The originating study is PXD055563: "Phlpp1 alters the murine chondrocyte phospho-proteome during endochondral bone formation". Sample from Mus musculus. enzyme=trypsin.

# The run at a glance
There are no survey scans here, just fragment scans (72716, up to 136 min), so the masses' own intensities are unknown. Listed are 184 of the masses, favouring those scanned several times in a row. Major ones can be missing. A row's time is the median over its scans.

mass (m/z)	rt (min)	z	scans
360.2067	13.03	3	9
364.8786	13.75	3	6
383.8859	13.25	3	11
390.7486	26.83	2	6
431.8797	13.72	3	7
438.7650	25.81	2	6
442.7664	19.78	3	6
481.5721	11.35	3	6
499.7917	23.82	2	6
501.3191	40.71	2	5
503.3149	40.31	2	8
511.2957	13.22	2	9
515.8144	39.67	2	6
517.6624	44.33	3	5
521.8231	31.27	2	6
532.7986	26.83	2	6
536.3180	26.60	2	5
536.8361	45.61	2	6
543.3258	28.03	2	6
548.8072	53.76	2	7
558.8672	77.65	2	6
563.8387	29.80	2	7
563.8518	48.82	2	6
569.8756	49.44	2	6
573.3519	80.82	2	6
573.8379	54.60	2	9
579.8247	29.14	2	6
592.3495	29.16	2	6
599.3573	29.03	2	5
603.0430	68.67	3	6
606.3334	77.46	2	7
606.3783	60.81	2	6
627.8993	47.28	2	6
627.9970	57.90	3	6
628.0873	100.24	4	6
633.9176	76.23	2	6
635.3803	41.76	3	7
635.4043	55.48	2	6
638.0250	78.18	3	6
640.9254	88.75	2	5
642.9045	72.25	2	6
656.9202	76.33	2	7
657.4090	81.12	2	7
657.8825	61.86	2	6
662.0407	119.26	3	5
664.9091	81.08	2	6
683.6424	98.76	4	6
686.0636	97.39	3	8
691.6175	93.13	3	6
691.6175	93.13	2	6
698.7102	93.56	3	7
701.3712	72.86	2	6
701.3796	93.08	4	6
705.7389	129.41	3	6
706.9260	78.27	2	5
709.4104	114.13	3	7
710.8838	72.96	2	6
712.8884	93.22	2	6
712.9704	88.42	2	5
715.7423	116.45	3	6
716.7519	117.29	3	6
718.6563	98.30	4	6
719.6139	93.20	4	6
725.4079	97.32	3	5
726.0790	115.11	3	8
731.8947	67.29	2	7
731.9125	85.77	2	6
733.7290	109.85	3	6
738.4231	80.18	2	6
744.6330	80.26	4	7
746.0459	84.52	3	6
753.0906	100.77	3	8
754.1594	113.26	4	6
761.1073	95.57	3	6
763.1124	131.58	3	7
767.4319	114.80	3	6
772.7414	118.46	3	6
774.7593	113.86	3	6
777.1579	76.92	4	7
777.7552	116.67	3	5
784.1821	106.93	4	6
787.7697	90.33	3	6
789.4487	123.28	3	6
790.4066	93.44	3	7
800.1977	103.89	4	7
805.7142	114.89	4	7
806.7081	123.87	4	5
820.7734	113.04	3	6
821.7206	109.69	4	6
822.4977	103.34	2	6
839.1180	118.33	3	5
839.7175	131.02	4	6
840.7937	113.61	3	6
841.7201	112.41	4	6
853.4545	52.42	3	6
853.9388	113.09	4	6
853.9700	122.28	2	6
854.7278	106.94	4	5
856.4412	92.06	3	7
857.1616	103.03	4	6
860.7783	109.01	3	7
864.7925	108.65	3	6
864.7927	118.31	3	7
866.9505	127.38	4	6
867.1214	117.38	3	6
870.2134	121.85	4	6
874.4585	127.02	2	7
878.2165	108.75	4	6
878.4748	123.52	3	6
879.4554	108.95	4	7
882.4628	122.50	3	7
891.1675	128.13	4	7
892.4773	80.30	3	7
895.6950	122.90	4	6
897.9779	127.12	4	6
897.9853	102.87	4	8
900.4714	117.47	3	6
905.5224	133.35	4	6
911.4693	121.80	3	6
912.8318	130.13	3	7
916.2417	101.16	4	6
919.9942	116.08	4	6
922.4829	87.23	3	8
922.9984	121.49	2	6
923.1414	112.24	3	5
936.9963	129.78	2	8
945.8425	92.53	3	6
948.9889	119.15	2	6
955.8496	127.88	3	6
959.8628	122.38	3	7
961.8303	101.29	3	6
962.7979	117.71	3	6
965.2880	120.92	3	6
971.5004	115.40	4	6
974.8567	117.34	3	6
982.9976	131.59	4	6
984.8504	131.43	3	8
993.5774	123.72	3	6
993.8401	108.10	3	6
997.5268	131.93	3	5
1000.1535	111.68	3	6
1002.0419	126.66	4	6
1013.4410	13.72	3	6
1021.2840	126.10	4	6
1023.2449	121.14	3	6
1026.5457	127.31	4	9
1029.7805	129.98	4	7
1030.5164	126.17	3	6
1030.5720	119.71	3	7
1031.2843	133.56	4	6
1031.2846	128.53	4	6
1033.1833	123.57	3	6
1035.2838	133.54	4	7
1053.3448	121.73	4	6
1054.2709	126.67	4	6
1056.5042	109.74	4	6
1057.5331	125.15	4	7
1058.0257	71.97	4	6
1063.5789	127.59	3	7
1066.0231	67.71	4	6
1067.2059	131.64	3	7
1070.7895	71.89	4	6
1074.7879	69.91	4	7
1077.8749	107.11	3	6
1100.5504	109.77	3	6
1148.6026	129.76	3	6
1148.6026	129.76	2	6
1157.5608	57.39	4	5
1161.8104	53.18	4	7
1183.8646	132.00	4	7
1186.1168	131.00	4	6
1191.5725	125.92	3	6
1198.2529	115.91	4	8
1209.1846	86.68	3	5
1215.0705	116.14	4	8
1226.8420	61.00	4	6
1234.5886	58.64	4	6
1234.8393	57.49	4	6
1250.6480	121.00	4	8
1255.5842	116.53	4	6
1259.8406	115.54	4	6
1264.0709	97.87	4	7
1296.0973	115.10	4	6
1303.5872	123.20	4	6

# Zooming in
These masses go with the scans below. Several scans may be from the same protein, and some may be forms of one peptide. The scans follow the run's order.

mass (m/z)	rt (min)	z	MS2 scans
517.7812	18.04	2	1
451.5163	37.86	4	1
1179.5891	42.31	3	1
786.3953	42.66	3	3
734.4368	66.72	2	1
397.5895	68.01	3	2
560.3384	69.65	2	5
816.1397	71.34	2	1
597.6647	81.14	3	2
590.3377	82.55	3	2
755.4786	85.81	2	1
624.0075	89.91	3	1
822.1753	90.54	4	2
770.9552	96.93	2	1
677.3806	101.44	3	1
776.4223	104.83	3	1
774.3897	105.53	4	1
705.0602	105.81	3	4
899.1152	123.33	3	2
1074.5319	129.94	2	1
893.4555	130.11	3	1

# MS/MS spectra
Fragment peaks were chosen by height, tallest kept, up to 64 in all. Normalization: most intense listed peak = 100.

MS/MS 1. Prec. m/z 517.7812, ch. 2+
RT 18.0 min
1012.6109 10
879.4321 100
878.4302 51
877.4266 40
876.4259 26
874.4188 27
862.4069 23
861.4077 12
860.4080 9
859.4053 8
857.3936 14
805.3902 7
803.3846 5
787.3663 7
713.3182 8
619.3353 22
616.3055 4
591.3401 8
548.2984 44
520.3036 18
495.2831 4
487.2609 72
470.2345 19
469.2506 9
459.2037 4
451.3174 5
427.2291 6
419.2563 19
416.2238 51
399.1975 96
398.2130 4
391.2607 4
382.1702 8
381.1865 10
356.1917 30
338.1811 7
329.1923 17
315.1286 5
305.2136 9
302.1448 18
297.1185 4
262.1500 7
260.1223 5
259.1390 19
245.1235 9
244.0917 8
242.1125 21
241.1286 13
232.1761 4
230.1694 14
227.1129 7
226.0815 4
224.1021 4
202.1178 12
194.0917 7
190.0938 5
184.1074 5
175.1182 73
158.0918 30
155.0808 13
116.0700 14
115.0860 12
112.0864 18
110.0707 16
Interpreted peaks: 399.1975 is y4-NH3, 175.1182 is y1, 487.2609 is y5, 416.2238 is y4, 548.2984 is b2, 158.0918 is y1-NH3, 619.3353 is b3, 242.1125 is internal PGS, 470.2345 is y5-NH3, 419.2563 is b1, 302.1448 is y3-NH3, 520.3036 is a2, 112.0864 is imm R-NH3, 155.0808 is internal PG, 245.1235 is y2-NH3, 305.2136 is cleaved tag, 469.2506 is y5-H2O, 591.3401 is a3, 262.1500 is y2, 616.3055 is y6, 398.2130 is y4-H2O, 391.2607 is a1, 224.1021 is internal PGS-H2O
Sequence: (tmtpro)-NEAPGSR
Reliability: high, 95%
From: Golgi membrane protein 1 (Golm1, Q91XA2)

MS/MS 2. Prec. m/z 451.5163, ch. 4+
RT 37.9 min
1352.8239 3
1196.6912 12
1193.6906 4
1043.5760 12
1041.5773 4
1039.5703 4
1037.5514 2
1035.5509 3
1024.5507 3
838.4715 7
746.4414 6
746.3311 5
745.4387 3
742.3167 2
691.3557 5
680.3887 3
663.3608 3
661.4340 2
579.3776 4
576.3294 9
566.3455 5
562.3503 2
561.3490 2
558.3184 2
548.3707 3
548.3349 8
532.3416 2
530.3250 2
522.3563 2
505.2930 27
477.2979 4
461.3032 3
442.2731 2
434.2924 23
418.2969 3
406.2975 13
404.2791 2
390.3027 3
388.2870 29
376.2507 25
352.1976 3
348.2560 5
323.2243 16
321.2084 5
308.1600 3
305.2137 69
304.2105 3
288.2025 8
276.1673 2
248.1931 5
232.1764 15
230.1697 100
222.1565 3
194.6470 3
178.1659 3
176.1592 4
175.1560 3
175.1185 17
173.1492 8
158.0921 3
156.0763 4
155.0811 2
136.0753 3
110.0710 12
Interpreted peaks: 305.2137 is cleaved tag, 505.2930 is b2, 376.2507 is b1, 434.2924 is y1-NH3, 576.3294 is b3, 548.3349 is a3, 691.3557 is b4, 566.3455 is y2, 348.2560 is a1, 477.2979 is a2, 663.3608 is y3-NH3, 680.3887 is y3, 558.3184 is b3-H2O
Sequence: (tmtpro)-AEADK(tmtpro)NDK(tmtpro)
Reliability: very high, 99%
From: Heat shock protein HSP 90-beta (Hsp90ab1, P11499) (or a close relative)

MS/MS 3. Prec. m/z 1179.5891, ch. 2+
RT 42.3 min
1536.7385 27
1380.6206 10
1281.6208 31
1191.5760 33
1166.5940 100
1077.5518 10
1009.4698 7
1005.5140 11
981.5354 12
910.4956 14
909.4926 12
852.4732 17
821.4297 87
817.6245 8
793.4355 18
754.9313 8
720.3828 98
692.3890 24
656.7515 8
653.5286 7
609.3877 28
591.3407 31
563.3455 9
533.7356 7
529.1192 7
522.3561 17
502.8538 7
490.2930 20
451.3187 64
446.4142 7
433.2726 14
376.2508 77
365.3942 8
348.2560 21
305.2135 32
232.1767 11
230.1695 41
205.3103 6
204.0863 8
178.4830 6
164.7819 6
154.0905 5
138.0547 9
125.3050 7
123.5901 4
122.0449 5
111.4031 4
Interpreted peaks: 1166.5940 is y10, 720.3828 is b5, 821.4297 is b6, 376.2508 is b1, 451.3187 is y1, 1191.5760 is b10, 305.2135 is cleaved tag, 1281.6208 is y11, 591.3407 is b4, 609.3877 is y3, 1536.7385 is y14, 692.3890 is a5, 348.2560 is a1, 490.2930 is b3, 793.4355 is a6, 852.4732 is y6, 522.3561 is y2, 910.4956 is y7 iso1, 433.2726 is b2, 909.4926 is y7, 1005.5140 is b8, 563.3455 is a4
Sequence: (tmtpro)-AGGTETPSAN(deam)GEAGGGESAK(tmtpro) isolated at M+1
Reliability: high, 90%
From: DnaJ homolog subfamily B member 12 (Dnajb12, Q9QYI4)

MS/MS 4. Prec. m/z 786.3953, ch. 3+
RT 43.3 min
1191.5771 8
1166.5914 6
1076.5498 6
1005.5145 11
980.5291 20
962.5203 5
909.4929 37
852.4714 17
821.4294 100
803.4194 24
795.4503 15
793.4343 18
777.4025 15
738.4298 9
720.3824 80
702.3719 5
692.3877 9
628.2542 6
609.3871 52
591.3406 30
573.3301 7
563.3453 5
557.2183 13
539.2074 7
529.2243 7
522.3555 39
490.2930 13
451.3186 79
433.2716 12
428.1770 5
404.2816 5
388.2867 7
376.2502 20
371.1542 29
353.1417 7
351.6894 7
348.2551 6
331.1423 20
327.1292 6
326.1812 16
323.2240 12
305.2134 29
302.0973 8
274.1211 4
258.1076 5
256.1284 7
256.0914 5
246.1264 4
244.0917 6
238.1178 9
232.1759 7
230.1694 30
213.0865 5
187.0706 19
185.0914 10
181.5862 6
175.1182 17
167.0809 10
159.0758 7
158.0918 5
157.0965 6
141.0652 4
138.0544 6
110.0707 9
Interpreted peaks: 821.4294 is b6, 720.3824 is b5, 451.3186 is y1, 609.3871 is y3, 522.3555 is y2, 909.4929 is y7, 591.3406 is b4, 305.2134 is cleaved tag, 371.1542 is internal PSAN(deam), 803.4194 is b6-H2O, 376.2502 is b1, 980.5291 is y8, 187.0706 is internal AN(deam), 793.4343 is a6, 852.4714 is y6, 795.4503 is y5, 557.2183 is internal PSAN(deam)GE, 490.2930 is b3, 433.2716 is b2, 1005.5145 is b8, 185.0914 is internal PS, 167.0809 is internal PS-H2O, 692.3877 is a5, 738.4298 is y4, 238.1178 is internal PSA-H2O, 302.0973 is internal N(deam)GE, 1191.5771 is b10, 159.0758 is internal GT, 256.1284 is internal PSA, 573.3301 is b4-H2O, 244.0917 is internal AN(deam)G, 1076.5498 is b9, 157.0965 is internal PS-CO, 348.2551 is a1, 1166.5914 is y10, 563.3453 is a4, 428.1770 is internal PSAN(deam)G, 258.1076 is internal GEA, 702.3719 is b5-H2O, 962.5203 is y8-H2O, 141.0652 is internal GT-H2O
Sequence: (tmtpro)-AGGTETPSAN(deam)GEAGGGESAK(tmtpro)
Reliability: very high, 99%
From: DnaJ homolog subfamily B member 12 (Dnajb12, Q9QYI4)

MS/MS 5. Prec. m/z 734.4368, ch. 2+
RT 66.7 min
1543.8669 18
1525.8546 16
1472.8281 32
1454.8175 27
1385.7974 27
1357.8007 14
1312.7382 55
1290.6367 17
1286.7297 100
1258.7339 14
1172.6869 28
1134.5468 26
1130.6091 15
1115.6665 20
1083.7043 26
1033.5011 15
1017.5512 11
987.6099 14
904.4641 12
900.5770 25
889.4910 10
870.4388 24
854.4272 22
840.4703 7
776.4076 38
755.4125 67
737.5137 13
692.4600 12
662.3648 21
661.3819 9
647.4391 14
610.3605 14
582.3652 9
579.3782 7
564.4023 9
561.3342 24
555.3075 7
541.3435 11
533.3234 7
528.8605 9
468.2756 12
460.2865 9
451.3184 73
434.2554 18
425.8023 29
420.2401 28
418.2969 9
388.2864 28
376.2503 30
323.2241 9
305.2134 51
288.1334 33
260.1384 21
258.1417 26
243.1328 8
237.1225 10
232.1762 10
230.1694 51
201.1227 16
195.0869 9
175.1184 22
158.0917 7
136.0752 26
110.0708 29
Interpreted peaks: 451.3184 is y1, 305.2134 is cleaved tag, 776.4076 is b4, 420.2401 is b1, 468.2756 is y5^2, 904.4641 is b5, 692.4600 is y3, 1017.5512 is b6, 661.3819 is b3, 564.4023 is y2, 533.3234 is b2
Sequence: (tmtpro)-DLQDQLK(tmtpro)
Reliability: low, 55%
Other contenders: (tmtpro)-LDENLQK(tmtpro), low, 40%
From: Golgi membrane protein 1 (Golm1, Q91XA2) (or a close relative), if the peptide is right

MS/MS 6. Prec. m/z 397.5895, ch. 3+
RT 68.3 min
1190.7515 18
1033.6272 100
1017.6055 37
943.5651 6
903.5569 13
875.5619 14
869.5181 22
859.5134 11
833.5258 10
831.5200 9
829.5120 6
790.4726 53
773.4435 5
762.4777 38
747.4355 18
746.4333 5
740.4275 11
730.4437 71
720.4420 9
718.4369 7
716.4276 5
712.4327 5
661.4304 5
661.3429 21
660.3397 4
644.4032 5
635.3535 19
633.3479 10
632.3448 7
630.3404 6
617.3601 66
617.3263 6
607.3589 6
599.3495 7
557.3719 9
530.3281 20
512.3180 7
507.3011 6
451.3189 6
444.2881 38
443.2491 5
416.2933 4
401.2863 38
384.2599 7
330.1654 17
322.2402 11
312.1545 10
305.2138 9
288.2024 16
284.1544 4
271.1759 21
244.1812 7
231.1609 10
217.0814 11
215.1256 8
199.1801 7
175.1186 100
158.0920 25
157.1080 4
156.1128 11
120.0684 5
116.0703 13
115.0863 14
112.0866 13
Interpreted peaks: 175.1186 is y1, 730.4437 is y6, 617.3601 is y5, 790.4726 is b4, 401.2863 is y3, 762.4777 is a4, 158.0920 is y1-NH3, 271.1759 is y2-NH3, 530.3281 is y4, 1190.7515 is parent, 330.1654 is internal LSE, 288.2024 is y2, 875.5619 is a5, 112.0866 is imm R-NH3, 903.5569 is b5, 217.0814 is internal SE, 231.1609 is b1^2, 312.1545 is internal LSE-H2O, 305.2138 is cleaved tag, 557.3719 is b2-NH3, 512.3180 is y4-H2O, 384.2599 is y3-NH3, 599.3495 is y5-H2O, 644.4032 is b3-NH3, 443.2491 is internal LSEL, 712.4327 is y6-H2O, 773.4435 is b4-NH3, 661.4304 is b3, 157.1080 is y1-H2O
Sequence: (tmtpro)-RLSELLR
Reliability: very high, 99%
From: Heat shock protein HSP 90-beta (Hsp90ab1, P11499) (or a close relative)

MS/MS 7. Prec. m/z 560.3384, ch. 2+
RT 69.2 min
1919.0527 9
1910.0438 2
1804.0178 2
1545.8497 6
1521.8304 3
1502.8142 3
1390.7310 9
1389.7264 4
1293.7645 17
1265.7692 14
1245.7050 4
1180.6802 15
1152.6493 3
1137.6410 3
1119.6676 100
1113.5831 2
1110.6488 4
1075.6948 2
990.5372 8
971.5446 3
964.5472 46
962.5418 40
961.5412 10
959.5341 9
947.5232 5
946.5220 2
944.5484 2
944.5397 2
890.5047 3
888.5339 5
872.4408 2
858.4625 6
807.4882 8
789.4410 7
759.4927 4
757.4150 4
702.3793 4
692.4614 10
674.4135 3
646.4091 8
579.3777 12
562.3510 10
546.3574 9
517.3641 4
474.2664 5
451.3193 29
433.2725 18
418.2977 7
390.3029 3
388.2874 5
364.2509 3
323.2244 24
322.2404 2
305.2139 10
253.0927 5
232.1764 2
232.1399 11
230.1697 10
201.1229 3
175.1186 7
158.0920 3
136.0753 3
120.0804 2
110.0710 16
Interpreted peaks: 1119.6676 is parent, 232.1399 is y2, 305.2139 is cleaved tag, 646.4091 is b3, 418.2977 is b1, 175.1186 is y1, 888.5339 is b5, 474.2664 is y4, 517.3641 is b2, 702.3793 is y6, 759.4927 is b4, 390.3029 is a1, 158.0920 is y1-NH3
Sequence: (tmtpro)-IVELEGR
Reliability: high, 90%
From: Golgi membrane protein 1 (Golm1, Q91XA2)

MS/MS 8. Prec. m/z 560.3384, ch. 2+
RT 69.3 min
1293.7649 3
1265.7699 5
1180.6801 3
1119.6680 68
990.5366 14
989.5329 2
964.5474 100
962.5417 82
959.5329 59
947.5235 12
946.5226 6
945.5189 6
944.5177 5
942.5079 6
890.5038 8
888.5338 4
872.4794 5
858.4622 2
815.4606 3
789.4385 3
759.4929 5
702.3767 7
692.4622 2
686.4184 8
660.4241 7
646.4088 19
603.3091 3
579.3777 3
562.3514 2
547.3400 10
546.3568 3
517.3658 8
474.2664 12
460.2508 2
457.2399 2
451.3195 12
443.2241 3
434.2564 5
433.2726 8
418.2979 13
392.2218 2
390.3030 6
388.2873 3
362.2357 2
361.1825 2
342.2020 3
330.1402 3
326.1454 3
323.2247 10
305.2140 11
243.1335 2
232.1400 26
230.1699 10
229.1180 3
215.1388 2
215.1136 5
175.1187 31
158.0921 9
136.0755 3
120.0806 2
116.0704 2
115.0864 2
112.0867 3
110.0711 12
The same precursor as scan 7 and at about the same time. Recurring here: that scan's b2, b3, b4, b5, y1, y2, y4 and y6.
Interpreted peaks: 1119.6680 is parent, 175.1187 is y1, 232.1400 is y2, 646.4088 is b3, 418.2979 is b1, 474.2664 is y4, 305.2140 is cleaved tag, 158.0921 is y1-NH3, 517.3658 is b2, 702.3767 is y6, 390.3030 is a1, 759.4929 is b4, 215.1136 is y2-NH3, 888.5338 is b5, 112.0867 is imm R-NH3, 603.3091 is y5, 342.2020 is internal VEL, 361.1825 is y3, 457.2399 is y4-NH3
Sequence: (tmtpro)-IVELEGR
Reliability: very high, 99%
From: Golgi membrane protein 1 (Golm1, Q91XA2)

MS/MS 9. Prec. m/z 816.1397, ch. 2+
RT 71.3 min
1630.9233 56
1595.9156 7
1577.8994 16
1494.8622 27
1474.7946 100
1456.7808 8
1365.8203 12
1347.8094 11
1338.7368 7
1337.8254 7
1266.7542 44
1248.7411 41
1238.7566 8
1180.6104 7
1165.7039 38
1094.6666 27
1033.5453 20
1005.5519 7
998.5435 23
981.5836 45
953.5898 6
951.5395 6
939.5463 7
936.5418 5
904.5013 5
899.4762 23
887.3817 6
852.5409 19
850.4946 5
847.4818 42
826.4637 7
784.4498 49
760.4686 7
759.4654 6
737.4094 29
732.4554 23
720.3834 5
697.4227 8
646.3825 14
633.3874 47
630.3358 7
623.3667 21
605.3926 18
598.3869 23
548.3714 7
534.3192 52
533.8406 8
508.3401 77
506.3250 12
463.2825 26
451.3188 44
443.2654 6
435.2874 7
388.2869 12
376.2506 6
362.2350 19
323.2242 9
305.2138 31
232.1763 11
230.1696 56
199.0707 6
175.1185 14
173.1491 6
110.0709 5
Interpreted peaks: nothing assigned
Sequence: unknown

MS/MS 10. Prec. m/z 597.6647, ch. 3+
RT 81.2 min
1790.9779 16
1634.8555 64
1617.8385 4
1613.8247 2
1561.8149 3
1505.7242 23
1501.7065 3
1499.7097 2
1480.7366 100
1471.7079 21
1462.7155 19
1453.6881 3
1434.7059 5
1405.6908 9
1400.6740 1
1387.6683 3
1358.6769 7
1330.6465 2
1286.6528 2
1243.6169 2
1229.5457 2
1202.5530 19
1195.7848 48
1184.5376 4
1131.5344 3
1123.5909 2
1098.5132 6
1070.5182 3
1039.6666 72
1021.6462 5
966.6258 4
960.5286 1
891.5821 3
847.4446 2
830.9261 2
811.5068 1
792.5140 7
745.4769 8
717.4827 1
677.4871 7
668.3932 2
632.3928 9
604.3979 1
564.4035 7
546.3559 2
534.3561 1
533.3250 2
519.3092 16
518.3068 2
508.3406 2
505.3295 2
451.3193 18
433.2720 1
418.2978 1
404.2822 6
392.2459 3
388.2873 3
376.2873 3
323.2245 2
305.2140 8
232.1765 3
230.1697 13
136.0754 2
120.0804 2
Interpreted peaks: 451.3193 is y1, 1790.9779 is parent, 305.2140 is cleaved tag, 392.2459 is b1, 1286.6528 is y8, 668.3932 is b3, 136.0754 is imm Y, 1123.5909 is y7, 847.4446 is y5, 505.3295 is b2, 960.5286 is y6
Sequence: (tmtpro)-SIYYITGESK(tmtpro) and a sodium ion in place of a proton (+21.982 Da), position not fixed by the fragments
Reliability: low, 40%
From: Heat shock protein HSP 90-beta (Hsp90ab1, P11499), if the peptide is right

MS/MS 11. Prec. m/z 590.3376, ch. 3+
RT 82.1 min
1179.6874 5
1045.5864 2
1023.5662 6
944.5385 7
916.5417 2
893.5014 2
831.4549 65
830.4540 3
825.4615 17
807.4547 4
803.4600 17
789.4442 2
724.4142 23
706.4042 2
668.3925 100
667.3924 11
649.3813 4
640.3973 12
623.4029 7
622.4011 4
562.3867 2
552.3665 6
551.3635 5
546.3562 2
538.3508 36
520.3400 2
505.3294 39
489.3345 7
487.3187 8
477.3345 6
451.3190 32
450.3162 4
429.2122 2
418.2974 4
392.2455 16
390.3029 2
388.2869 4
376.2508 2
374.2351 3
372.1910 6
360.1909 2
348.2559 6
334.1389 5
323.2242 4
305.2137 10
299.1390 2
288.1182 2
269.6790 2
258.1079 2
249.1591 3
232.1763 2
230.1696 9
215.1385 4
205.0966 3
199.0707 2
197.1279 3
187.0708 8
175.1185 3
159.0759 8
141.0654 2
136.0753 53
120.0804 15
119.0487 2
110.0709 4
Interpreted peaks: 668.3925 is b3, 831.4549 is b4, 136.0753 is imm Y, 505.3294 is b2, 538.3508 is y2, 451.3190 is y1, 724.4142 is y4, 803.4600 is a4, 825.4615 is y5, 392.2455 is b1, 640.3973 is a3, 667.3924 is y3, 305.2137 is cleaved tag, 159.0759 is internal TG, 187.0708 is internal GE, 487.3187 is b2-H2O, 944.5385 is b5, 477.3345 is a2, 807.4547 is y5-H2O, 649.3813 is y3-H2O, 215.1385 is internal IT, 197.1279 is internal IT-H2O, 706.4042 is y4-H2O, 141.0654 is internal TG-H2O, 288.1182 is internal TGE, 1045.5864 is b6, 916.5417 is a5, 269.6790 is y2^2, 520.3400 is y2-H2O
Sequence: (tmtpro)-SIYYITGESK(tmtpro)
Reliability: very high, 99%
From: Heat shock protein HSP 90-beta (Hsp90ab1, P11499)

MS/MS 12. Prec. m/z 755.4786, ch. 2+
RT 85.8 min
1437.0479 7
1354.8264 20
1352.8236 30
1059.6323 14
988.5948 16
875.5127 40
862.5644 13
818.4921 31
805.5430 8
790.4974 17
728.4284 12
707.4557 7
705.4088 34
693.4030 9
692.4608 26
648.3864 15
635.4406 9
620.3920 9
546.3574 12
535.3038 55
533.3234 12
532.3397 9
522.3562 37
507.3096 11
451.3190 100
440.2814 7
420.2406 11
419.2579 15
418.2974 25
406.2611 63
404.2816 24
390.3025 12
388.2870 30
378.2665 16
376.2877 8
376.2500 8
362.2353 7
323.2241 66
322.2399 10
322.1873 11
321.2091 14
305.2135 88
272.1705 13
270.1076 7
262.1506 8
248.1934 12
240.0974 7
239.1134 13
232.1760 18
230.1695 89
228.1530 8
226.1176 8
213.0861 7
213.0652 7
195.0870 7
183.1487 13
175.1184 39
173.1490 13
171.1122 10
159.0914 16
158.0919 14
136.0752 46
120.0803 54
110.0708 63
Interpreted peaks: 451.3190 is y1, 305.2135 is cleaved tag, 406.2611 is b1, 535.3038 is b2, 875.5127 is b6, 522.3562 is y2, 705.4088 is b4, 818.4921 is b5, 692.4608 is y4, 790.4974 is a5, 378.2665 is a1, 988.5948 is b7, 648.3864 is b3, 1059.6323 is b8, 862.5644 is y6, 507.3096 is a2, 635.4406 is y3, 620.3920 is a3, 805.5430 is y5
Sequence: (tmtpro)-TELGLGIAK(tmtpro)
Reliability: very high, 99%
From: Sphingomyelin phosphodiesterase 2 (Smpd2, O70572)

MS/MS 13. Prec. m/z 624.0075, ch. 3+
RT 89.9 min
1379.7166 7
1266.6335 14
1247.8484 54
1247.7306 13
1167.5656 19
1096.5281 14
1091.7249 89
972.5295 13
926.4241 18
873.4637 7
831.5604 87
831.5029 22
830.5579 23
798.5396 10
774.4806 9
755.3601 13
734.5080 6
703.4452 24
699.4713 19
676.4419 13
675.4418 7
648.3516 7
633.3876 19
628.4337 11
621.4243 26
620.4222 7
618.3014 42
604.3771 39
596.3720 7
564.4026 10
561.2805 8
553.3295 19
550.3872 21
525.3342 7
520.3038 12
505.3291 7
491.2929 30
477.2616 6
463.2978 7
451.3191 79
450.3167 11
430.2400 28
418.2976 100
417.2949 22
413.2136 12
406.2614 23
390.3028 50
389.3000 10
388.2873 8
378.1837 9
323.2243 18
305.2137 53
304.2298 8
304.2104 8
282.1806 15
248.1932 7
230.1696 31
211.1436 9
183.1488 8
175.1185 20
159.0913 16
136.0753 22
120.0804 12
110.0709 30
Interpreted peaks: 305.2137 is cleaved tag, 618.3014 is y6, 604.3771 is b2, 110.0709 is imm H, 491.2929 is b1, 430.2400 is y4, 703.4452 is b3, 831.5029 is b5, 175.1185 is y1, 1167.5656 is y12, 926.4241 is y9, 159.0913 is imm W, 1096.5281 is y11, 1266.6335 is y13, 755.3601 is y7, 413.2136 is y4-NH3, 774.4806 is b4, 378.1837 is y7^2, 561.2805 is y5, 463.2978 is a1, 1379.7166 is y14
Sequence: (tmtpro)-WLVAGLGNHGMPGTR
Reliability: very high, 99%
From: Probable peptidyl-tRNA hydrolase (Ptrh1, Q8BW00)

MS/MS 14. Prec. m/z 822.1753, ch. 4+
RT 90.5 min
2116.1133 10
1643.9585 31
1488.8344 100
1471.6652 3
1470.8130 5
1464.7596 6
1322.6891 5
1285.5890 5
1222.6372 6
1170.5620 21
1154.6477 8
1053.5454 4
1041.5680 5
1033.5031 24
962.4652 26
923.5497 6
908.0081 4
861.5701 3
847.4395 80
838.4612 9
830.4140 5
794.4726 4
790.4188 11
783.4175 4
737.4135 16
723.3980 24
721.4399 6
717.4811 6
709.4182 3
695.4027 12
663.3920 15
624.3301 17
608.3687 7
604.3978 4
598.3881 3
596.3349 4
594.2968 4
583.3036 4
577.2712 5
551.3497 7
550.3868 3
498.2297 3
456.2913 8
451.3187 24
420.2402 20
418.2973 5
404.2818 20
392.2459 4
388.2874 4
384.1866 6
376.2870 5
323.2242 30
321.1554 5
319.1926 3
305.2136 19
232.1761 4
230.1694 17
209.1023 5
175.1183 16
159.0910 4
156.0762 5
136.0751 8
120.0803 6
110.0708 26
Interpreted peaks: nothing assigned
Sequence: not identified

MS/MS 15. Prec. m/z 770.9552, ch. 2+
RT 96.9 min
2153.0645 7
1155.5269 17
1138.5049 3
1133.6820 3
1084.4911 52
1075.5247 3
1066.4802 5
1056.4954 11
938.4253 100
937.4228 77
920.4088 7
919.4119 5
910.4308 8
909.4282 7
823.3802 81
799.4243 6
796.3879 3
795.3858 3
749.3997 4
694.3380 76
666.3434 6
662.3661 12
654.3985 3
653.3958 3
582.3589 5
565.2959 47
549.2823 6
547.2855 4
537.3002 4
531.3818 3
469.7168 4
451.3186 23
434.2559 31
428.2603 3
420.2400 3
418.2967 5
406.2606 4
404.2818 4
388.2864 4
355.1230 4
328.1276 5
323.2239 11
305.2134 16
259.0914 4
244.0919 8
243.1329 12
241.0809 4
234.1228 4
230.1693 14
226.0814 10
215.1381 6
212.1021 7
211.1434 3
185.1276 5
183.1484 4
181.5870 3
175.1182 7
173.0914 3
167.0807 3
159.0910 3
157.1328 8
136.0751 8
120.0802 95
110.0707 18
Interpreted peaks: nothing assigned
Sequence: unassigned

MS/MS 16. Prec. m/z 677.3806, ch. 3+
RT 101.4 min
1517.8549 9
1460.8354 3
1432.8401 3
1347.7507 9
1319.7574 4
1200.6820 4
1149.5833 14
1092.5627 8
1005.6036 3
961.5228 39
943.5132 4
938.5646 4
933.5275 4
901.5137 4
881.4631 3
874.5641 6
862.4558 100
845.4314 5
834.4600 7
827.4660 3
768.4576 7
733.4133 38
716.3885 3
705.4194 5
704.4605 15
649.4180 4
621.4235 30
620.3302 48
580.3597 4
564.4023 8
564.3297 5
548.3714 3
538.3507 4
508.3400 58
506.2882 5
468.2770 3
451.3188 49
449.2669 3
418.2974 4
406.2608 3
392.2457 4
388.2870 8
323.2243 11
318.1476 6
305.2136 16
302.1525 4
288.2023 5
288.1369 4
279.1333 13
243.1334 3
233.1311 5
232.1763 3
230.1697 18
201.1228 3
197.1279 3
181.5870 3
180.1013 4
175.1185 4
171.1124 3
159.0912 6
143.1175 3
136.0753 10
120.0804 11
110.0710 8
Interpreted peaks: 862.4558 is b6, 508.3400 is y2, 451.3188 is y1, 620.3302 is b4, 961.5228 is b7, 733.4133 is b5, 621.4235 is y3, 305.2136 is cleaved tag, 704.4605 is y4-CH4SO, 1149.5833 is b9, 1517.8549 is y12-CH4SO, 1092.5627 is b8, 834.4600 is a6, 768.4576 is y4, 318.1476 is internal GLM(ox), 874.5641 is y6-CH4SO, 845.4314 is b6-NH3, 506.2882 is b3, 705.4194 is a5, 302.1525 is internal MGL, 392.2457 is b1, 938.5646 is y6, 933.5275 is a7, 943.5132 is b7-H2O, 288.1369 is internal VMG, 243.1334 is internal LE, 716.3885 is b5-NH3, 1005.6036 is y7-CH4SO, 449.2669 is b2, 171.1124 is internal GL, 1460.8354 is y11-CH4SO, 143.1175 is internal GL-CO
Sequence: (tmtpro)-SGGNLEVMGLM(ox)LGK(tmtpro)
Reliability: very high, 99%
From: COP9 signalosome complex subunit 5 (Cops5, O35864)

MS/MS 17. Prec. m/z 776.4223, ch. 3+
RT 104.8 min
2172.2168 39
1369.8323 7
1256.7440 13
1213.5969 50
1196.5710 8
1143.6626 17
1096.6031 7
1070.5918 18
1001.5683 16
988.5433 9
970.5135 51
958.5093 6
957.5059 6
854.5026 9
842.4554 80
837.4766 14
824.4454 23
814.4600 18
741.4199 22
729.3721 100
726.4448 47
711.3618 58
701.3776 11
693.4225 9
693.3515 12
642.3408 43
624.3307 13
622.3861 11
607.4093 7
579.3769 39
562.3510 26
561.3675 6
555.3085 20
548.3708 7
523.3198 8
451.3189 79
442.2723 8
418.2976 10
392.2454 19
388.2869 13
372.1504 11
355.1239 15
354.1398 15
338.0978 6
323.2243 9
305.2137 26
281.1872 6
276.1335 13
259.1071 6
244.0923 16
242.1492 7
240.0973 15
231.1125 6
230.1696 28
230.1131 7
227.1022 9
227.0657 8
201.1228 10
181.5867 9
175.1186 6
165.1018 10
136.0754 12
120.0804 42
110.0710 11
Interpreted peaks: 729.3721 is b4, 842.4554 is b5, 451.3189 is y1, 711.3618 is b4-H2O, 970.5135 is b6, 1213.5969 is b8, 726.4448 is y3, 642.3408 is b3, 120.0804 is imm F, 579.3769 is y2, 305.2137 is cleaved tag, 562.3510 is y2-NH3, 824.4454 is b5-H2O, 555.3085 is b2, 392.2454 is b1, 814.4600 is a5, 244.0923 is internal QD, 1001.5683 is y5, 837.4766 is y4-NH3, 276.1335 is internal FQ, 624.3307 is b3-H2O, 136.0754 is imm Y, 372.1504 is internal QQD, 701.3776 is a4, 201.1228 is internal SL, 854.5026 is y4, 1196.5710 is b8-NH3, 242.1492 is internal LQ, 561.3675 is y2-H2O
Sequence: (tmtpro)-SYSSLQQDIFQFQK(tmtpro)
Reliability: very high, 99%
From: Golgi membrane protein 1 (Golm1, Q91XA2)

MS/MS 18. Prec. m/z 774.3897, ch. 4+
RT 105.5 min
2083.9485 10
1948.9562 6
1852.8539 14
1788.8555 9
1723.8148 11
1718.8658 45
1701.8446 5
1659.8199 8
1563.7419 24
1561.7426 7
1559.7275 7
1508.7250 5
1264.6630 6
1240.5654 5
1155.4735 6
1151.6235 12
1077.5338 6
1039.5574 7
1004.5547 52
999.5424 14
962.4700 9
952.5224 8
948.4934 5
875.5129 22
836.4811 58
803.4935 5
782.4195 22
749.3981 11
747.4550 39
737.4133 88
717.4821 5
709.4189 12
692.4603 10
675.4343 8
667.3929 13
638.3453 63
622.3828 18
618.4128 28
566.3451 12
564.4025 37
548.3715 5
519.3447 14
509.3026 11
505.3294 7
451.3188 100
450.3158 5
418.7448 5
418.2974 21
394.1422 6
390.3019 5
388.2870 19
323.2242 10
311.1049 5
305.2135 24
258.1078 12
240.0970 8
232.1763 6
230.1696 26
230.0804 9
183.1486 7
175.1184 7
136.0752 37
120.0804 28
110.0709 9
Interpreted peaks: 451.3188 is y1, 737.4133 is b4, 638.3453 is b3, 836.4811 is b5, 1718.8658 is y11, 564.4025 is y2, 136.0752 is imm Y, 120.0804 is imm F, 305.2135 is cleaved tag, 999.5424 is b6, 1852.8539 is b13, 709.4189 is a4, 509.3026 is b2, 692.4603 is y3, 1788.8555 is b13-CH4SO, 675.4343 is y3-NH3, 1948.9562 is y13, 803.4935 is y4-NH3, 311.1049 is internal YM(ox), 1701.8446 is b12, 1508.7250 is y9
Sequence: (tmtpro)-GFEVVYM(ox)TEPIDEYC(cam)VQQLK(tmtpro) plus a sodium ion in place of a proton (+21.982 Da), site not determined
Reliability: moderate, 75%
Other contenders: (tmtpro)-GFEVVYMTEP(ox)IDEYC(cam)VQQLK(tmtpro) plus a sodium ion in place of a proton (+21.982 Da), site not determined, very low, 15%
From: Heat shock protein HSP 90-beta (Hsp90ab1, P11499)

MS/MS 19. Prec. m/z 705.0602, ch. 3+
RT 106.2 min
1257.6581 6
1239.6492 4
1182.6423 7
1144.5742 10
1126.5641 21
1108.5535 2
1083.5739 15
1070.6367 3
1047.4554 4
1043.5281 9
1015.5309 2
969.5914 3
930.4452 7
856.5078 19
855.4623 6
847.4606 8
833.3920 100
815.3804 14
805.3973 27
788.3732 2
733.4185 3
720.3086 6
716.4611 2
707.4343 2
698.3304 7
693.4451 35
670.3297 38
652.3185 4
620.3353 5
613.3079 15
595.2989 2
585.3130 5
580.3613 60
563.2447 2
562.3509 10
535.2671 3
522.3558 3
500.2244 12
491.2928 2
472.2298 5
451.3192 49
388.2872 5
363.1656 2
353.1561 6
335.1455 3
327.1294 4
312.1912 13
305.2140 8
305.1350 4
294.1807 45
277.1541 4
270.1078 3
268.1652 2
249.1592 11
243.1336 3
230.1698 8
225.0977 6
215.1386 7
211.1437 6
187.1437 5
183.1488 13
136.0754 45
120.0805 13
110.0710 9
Interpreted peaks: 833.3920 is b7, 580.3613 is y2, 451.3192 is y1, 294.1807 is internal PIT-H2O, 136.0754 is imm Y, 670.3297 is b6, 693.4451 is y3, 805.3973 is a7, 1126.5641 is b10-H2O, 856.5078 is y4, 613.3079 is b5, 815.3804 is b7-H2O, 120.0805 is imm F, 183.1488 is internal PI-CO, 312.1912 is internal PIT, 500.2244 is b4, 249.1592 is internal LY-CO, 1144.5742 is b10, 562.3509 is y2-H2O, 110.0710 is imm H, 1043.5281 is b9, 305.2140 is cleaved tag, 930.4452 is b8, 215.1386 is internal IT, 211.1437 is internal PI, 353.1561 is b3, 1257.6581 is b11, 225.0977 is b2, 187.1437 is internal IT-CO, 472.2298 is a4, 585.3130 is a5, 277.1541 is internal LY, 1239.6492 is b11-H2O, 652.3185 is b6-H2O, 1070.6367 is y6, 969.5914 is y5, 243.1336 is internal LE, 335.1455 is b3-H2O, 595.2989 is b5-H2O, 1015.5309 is a9, 363.1656 is internal SQF
Sequence: HSQFIGYPITLYLEK(tmtpro)
Reliability: very high, 99%
From: Heat shock protein HSP 90-beta (Hsp90ab1, P11499)

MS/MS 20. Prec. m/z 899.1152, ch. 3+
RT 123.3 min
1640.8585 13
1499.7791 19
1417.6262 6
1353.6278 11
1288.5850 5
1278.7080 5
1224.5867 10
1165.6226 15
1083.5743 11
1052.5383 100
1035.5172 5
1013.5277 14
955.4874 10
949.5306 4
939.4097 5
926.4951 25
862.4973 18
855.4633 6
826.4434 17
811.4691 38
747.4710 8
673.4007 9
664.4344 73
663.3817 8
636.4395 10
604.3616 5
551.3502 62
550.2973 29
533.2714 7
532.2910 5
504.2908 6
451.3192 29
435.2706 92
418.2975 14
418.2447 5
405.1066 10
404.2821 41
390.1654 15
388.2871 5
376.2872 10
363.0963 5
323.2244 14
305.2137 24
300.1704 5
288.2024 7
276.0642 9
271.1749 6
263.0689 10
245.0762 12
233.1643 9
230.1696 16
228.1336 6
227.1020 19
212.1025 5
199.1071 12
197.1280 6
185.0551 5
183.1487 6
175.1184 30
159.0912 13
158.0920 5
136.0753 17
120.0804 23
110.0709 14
Interpreted peaks: 1052.5383 is y8, 435.2706 is y3, 664.4344 is b3, 551.3502 is b2, 404.2821 is b1, 811.4691 is b4, 175.1184 is y1, 550.2973 is y4, 926.4951 is b5, 305.2137 is cleaved tag, 120.0804 is imm F, 227.1020 is internal PE, 862.4973 is b5-CH4SO, 826.4434 is y6, 136.0753 is imm Y, 390.1654 is internal PEY, 1165.6226 is y9, 1013.5277 is b6, 245.0762 is internal DE, 199.1071 is internal PE-CO, 1353.6278 is b9-CH4SO, 405.1066 is internal C(cam)DE, 636.4395 is a3, 1224.5867 is b8-CH4SO, 263.0689 is internal M(ox)D, 955.4874 is y7, 376.2872 is a1, 276.0642 is internal C(cam)D, 663.3817 is y5, 747.4710 is b4-CH4SO, 533.2714 is y4-NH3, 288.2024 is y2, 271.1749 is y2-NH3, 1417.6262 is b9, 418.2447 is y3-NH3, 363.0963 is internal DSC(cam), 532.2910 is y4-H2O, 1278.7080 is y10, 158.0920 is y1-NH3, 1035.5172 is y8-NH3, 1288.5850 is b8, 949.5306 is b6-CH4SO
Sequence: (tmtpro)-VFIM(ox)DSC(cam)DELIPEYLN(deam)FIR
Reliability: very high, 99%
From: Heat shock protein HSP 90-beta (Hsp90ab1, P11499)

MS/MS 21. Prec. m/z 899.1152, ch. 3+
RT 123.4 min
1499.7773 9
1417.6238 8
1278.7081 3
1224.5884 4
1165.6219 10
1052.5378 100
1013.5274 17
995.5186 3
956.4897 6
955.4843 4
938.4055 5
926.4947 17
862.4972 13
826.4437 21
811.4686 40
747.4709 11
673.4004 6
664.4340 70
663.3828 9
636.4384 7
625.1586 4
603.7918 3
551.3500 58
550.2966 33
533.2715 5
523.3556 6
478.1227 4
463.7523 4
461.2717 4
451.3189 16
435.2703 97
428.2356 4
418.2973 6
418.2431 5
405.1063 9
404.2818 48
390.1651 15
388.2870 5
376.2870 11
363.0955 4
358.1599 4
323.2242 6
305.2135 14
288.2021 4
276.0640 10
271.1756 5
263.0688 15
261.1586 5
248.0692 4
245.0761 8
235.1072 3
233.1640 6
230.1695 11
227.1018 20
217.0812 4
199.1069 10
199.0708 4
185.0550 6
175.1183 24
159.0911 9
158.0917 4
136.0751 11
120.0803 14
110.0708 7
Same precursor as scan 20 and at about the same time. Recurring here: that scan's y3, y4, y5, y6, y7, y8, y9 and y10.
Interpreted peaks: 1052.5378 is y8, 435.2703 is y3, 664.4340 is b3, 551.3500 is b2, 404.2818 is b1, 811.4686 is b4, 550.2966 is y4, 175.1183 is y1, 826.4437 is y6, 227.1018 is internal PE, 1013.5274 is b6, 926.4947 is b5, 390.1651 is internal PEY, 263.0688 is internal M(ox)D, 305.2135 is cleaved tag, 120.0803 is imm F, 862.4972 is b5-CH4SO, 136.0751 is imm Y, 747.4709 is b4-CH4SO, 376.2870 is a1, 1165.6219 is y9, 199.1069 is internal PE-CO, 276.0640 is internal C(cam)D, 663.3828 is y5, 405.1063 is internal C(cam)DE, 245.0761 is internal DE, 1417.6238 is b9, 636.4384 is a3, 523.3556 is a2, 233.1640 is internal FI-CO, 271.1756 is y2-NH3, 418.2431 is y3-NH3, 533.2715 is y4-NH3, 261.1586 is internal FI, 955.4843 is y7, 288.2021 is y2, 478.1227 is internal DSC(cam)D, 158.0917 is y1-NH3, 363.0955 is internal DSC(cam), 358.1599 is internal DEL, 217.0812 is internal DE-CO, 248.0692 is internal SC(cam), 1224.5884 is b8-CH4SO, 995.5186 is b6-H2O, 1278.7081 is y10
Sequence: (tmtpro)-VFIM(ox)DSC(cam)DELIPEYLN(deam)FIR
Reliability: very high, 99%
From: Heat shock protein HSP 90-beta (Hsp90ab1, P11499)

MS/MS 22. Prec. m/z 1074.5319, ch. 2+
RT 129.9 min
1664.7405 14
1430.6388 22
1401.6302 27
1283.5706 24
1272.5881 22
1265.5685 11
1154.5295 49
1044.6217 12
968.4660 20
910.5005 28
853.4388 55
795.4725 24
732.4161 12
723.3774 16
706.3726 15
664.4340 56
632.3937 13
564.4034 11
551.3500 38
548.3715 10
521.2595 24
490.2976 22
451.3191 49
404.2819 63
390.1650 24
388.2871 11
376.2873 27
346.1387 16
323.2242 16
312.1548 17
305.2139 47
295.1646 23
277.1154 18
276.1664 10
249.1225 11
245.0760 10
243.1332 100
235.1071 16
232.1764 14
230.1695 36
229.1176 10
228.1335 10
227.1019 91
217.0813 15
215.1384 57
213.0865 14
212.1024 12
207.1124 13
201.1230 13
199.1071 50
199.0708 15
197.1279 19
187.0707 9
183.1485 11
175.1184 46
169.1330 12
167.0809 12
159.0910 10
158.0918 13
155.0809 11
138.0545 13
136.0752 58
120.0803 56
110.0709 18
Compared with scan 20, this peptide measures about 547.27 Da lighter. Shared peaks include that scan's b1, b2 and b3.
Interpreted peaks: 404.2819 is b1, 136.0752 is imm Y, 120.0803 is imm F, 664.4340 is b3, 305.2139 is cleaved tag, 551.3500 is b2, 910.5005 is b5, 1401.6302 is b9, 376.2873 is a1, 521.2595 is y4, 390.1650 is internal PEY, 795.4725 is b4, 295.1646 is y2, 1272.5881 is b8
Sequence: (tmtpro)-VFIMDSC(cam)DELIPEYL
Reliability: very high, 99%
From: Heat shock protein HSP 90-beta (Hsp90ab1, P11499)

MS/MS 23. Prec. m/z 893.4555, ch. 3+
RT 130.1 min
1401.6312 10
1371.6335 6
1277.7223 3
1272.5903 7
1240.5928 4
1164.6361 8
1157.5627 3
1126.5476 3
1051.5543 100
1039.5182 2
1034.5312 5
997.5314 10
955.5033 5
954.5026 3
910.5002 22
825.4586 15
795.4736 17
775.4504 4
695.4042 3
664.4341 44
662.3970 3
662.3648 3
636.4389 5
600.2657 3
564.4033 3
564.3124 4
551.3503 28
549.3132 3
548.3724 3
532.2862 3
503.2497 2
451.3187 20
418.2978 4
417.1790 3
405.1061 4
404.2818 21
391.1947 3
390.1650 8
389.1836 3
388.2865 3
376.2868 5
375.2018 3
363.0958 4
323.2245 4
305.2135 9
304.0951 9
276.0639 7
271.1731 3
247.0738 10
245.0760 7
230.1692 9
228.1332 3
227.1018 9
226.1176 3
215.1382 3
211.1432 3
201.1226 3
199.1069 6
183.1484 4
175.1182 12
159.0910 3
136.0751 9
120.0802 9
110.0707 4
Relative to scan 22, this peptide measures about 530.30 Da heavier. The peaks in common include that scan's b1, b2, b3, b4, b5, b8 and b9. Shifted by that mass: that scan's y2 to 825.4586 (y6 here), y4 to 1051.5543 (y8 here).
Interpreted peaks: 1051.5543 is y8, 664.4341 is b3, 551.3503 is b2, 910.5002 is b5, 404.2818 is b1, 795.4736 is b4, 825.4586 is y6, 175.1182 is y1, 1401.6312 is b9, 247.0738 is internal MD, 997.5314 is b6, 305.2135 is cleaved tag, 227.1018 is internal PE, 136.0751 is imm Y, 120.0802 is imm F, 390.1650 is internal PEY, 1164.6361 is y9, 276.0639 is internal C(cam)D, 1272.5903 is b8, 245.0760 is internal DE, 199.1069 is internal PE-CO, 376.2868 is a1, 636.4389 is a3, 1034.5312 is y8-NH3, 405.1061 is internal C(cam)DE, 183.1484 is internal IP-CO, 363.0958 is internal DSC(cam), 211.1432 is internal IP, 271.1731 is y2-NH3, 375.2018 is internal LNF, 1277.7223 is y10, 954.5026 is y7, 391.1947 is internal YLN, 1157.5627 is b7, 549.3132 is y4, 662.3970 is y5, 228.1332 is internal LN, 532.2862 is y4-NH3, 503.2497 is internal IPEY
Sequence: (tmtpro)-VFIMDSC(cam)DELIPEYLNFIR
Reliability: very high, 99%
From: Heat shock protein HSP 90-beta (Hsp90ab1, P11499)

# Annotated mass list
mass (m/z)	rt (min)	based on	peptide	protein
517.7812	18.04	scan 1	(tmtpro)-NEAPGSR	Golm1
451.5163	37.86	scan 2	(tmtpro)-AEADK(tmtpro)NDK(tmtpro)	Hsp90ab1 (or a close relative)
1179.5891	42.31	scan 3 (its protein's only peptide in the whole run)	(tmtpro)-AGGTETPSAN(deam)GEAGGGESAK(tmtpro) isolated at M+1	Dnajb12 (rests on one peptide)
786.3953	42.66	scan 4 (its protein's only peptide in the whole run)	(tmtpro)-AGGTETPSAN(deam)GEAGGGESAK(tmtpro)	Dnajb12 (rests on one peptide)
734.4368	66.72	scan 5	(tmtpro)-DLQDQLK(tmtpro) (uncertain)	Golm1 (or a close relative), if the peptide is right
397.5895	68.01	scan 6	(tmtpro)-RLSELLR	Hsp90ab1 (or a close relative)
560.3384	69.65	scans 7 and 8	(tmtpro)-IVELEGR	Golm1
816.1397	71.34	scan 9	not assigned	-
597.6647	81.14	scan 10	(tmtpro)-SIYYITGESK(tmtpro), carrying a sodium ion in place of a proton (+21.982 Da) at an undetermined site (only a guess)	Hsp90ab1, if the peptide is right
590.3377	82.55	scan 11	(tmtpro)-SIYYITGESK(tmtpro)	Hsp90ab1
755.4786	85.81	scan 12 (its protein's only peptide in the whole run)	(tmtpro)-TELGLGIAK(tmtpro)	Smpd2 (rests on one peptide)
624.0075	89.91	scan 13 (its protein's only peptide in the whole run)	(tmtpro)-WLVAGLGNHGMPGTR	Ptrh1 (rests on one peptide)
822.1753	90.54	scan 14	not assigned	-
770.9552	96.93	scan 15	not assigned	-
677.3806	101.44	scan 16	(tmtpro)-SGGNLEVMGLM(ox)LGK(tmtpro)	Cops5
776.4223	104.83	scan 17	(tmtpro)-SYSSLQQDIFQFQK(tmtpro)	Golm1
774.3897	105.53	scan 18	(tmtpro)-GFEVVYM(ox)TEPIDEYC(cam)VQQLK(tmtpro), carrying a sodium ion in place of a proton (+21.982 Da) at an undetermined site (site uncertain)	Hsp90ab1
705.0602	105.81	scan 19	HSQFIGYPITLYLEK(tmtpro)	Hsp90ab1
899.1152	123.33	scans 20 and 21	(tmtpro)-VFIM(ox)DSC(cam)DELIPEYLN(deam)FIR	Hsp90ab1
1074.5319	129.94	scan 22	(tmtpro)-VFIMDSC(cam)DELIPEYL	Hsp90ab1
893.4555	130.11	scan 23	(tmtpro)-VFIMDSC(cam)DELIPEYLNFIR	Hsp90ab1

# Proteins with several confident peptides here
- Scans 1, 7, 8 and 17: 3 peptides of Golgi membrane protein 1 (Golm1, Q91XA2). These scans cover residues 46-52, 130-143 and 182-188 of its 393 residues. Scan 5 may belong here too.
- Scans 2, 6, 11, 18, 19, 20, 21, 22 and 23: 7 peptides of Heat shock protein HSP 90-beta (Hsp90ab1, P11499). These scans cover residues 205-219, 360-378, 450-456, 482-491, 507-526 and 642-649 of its 724 residues. 2 of the peptides could also come from a close relative. Scan 10 may belong here too.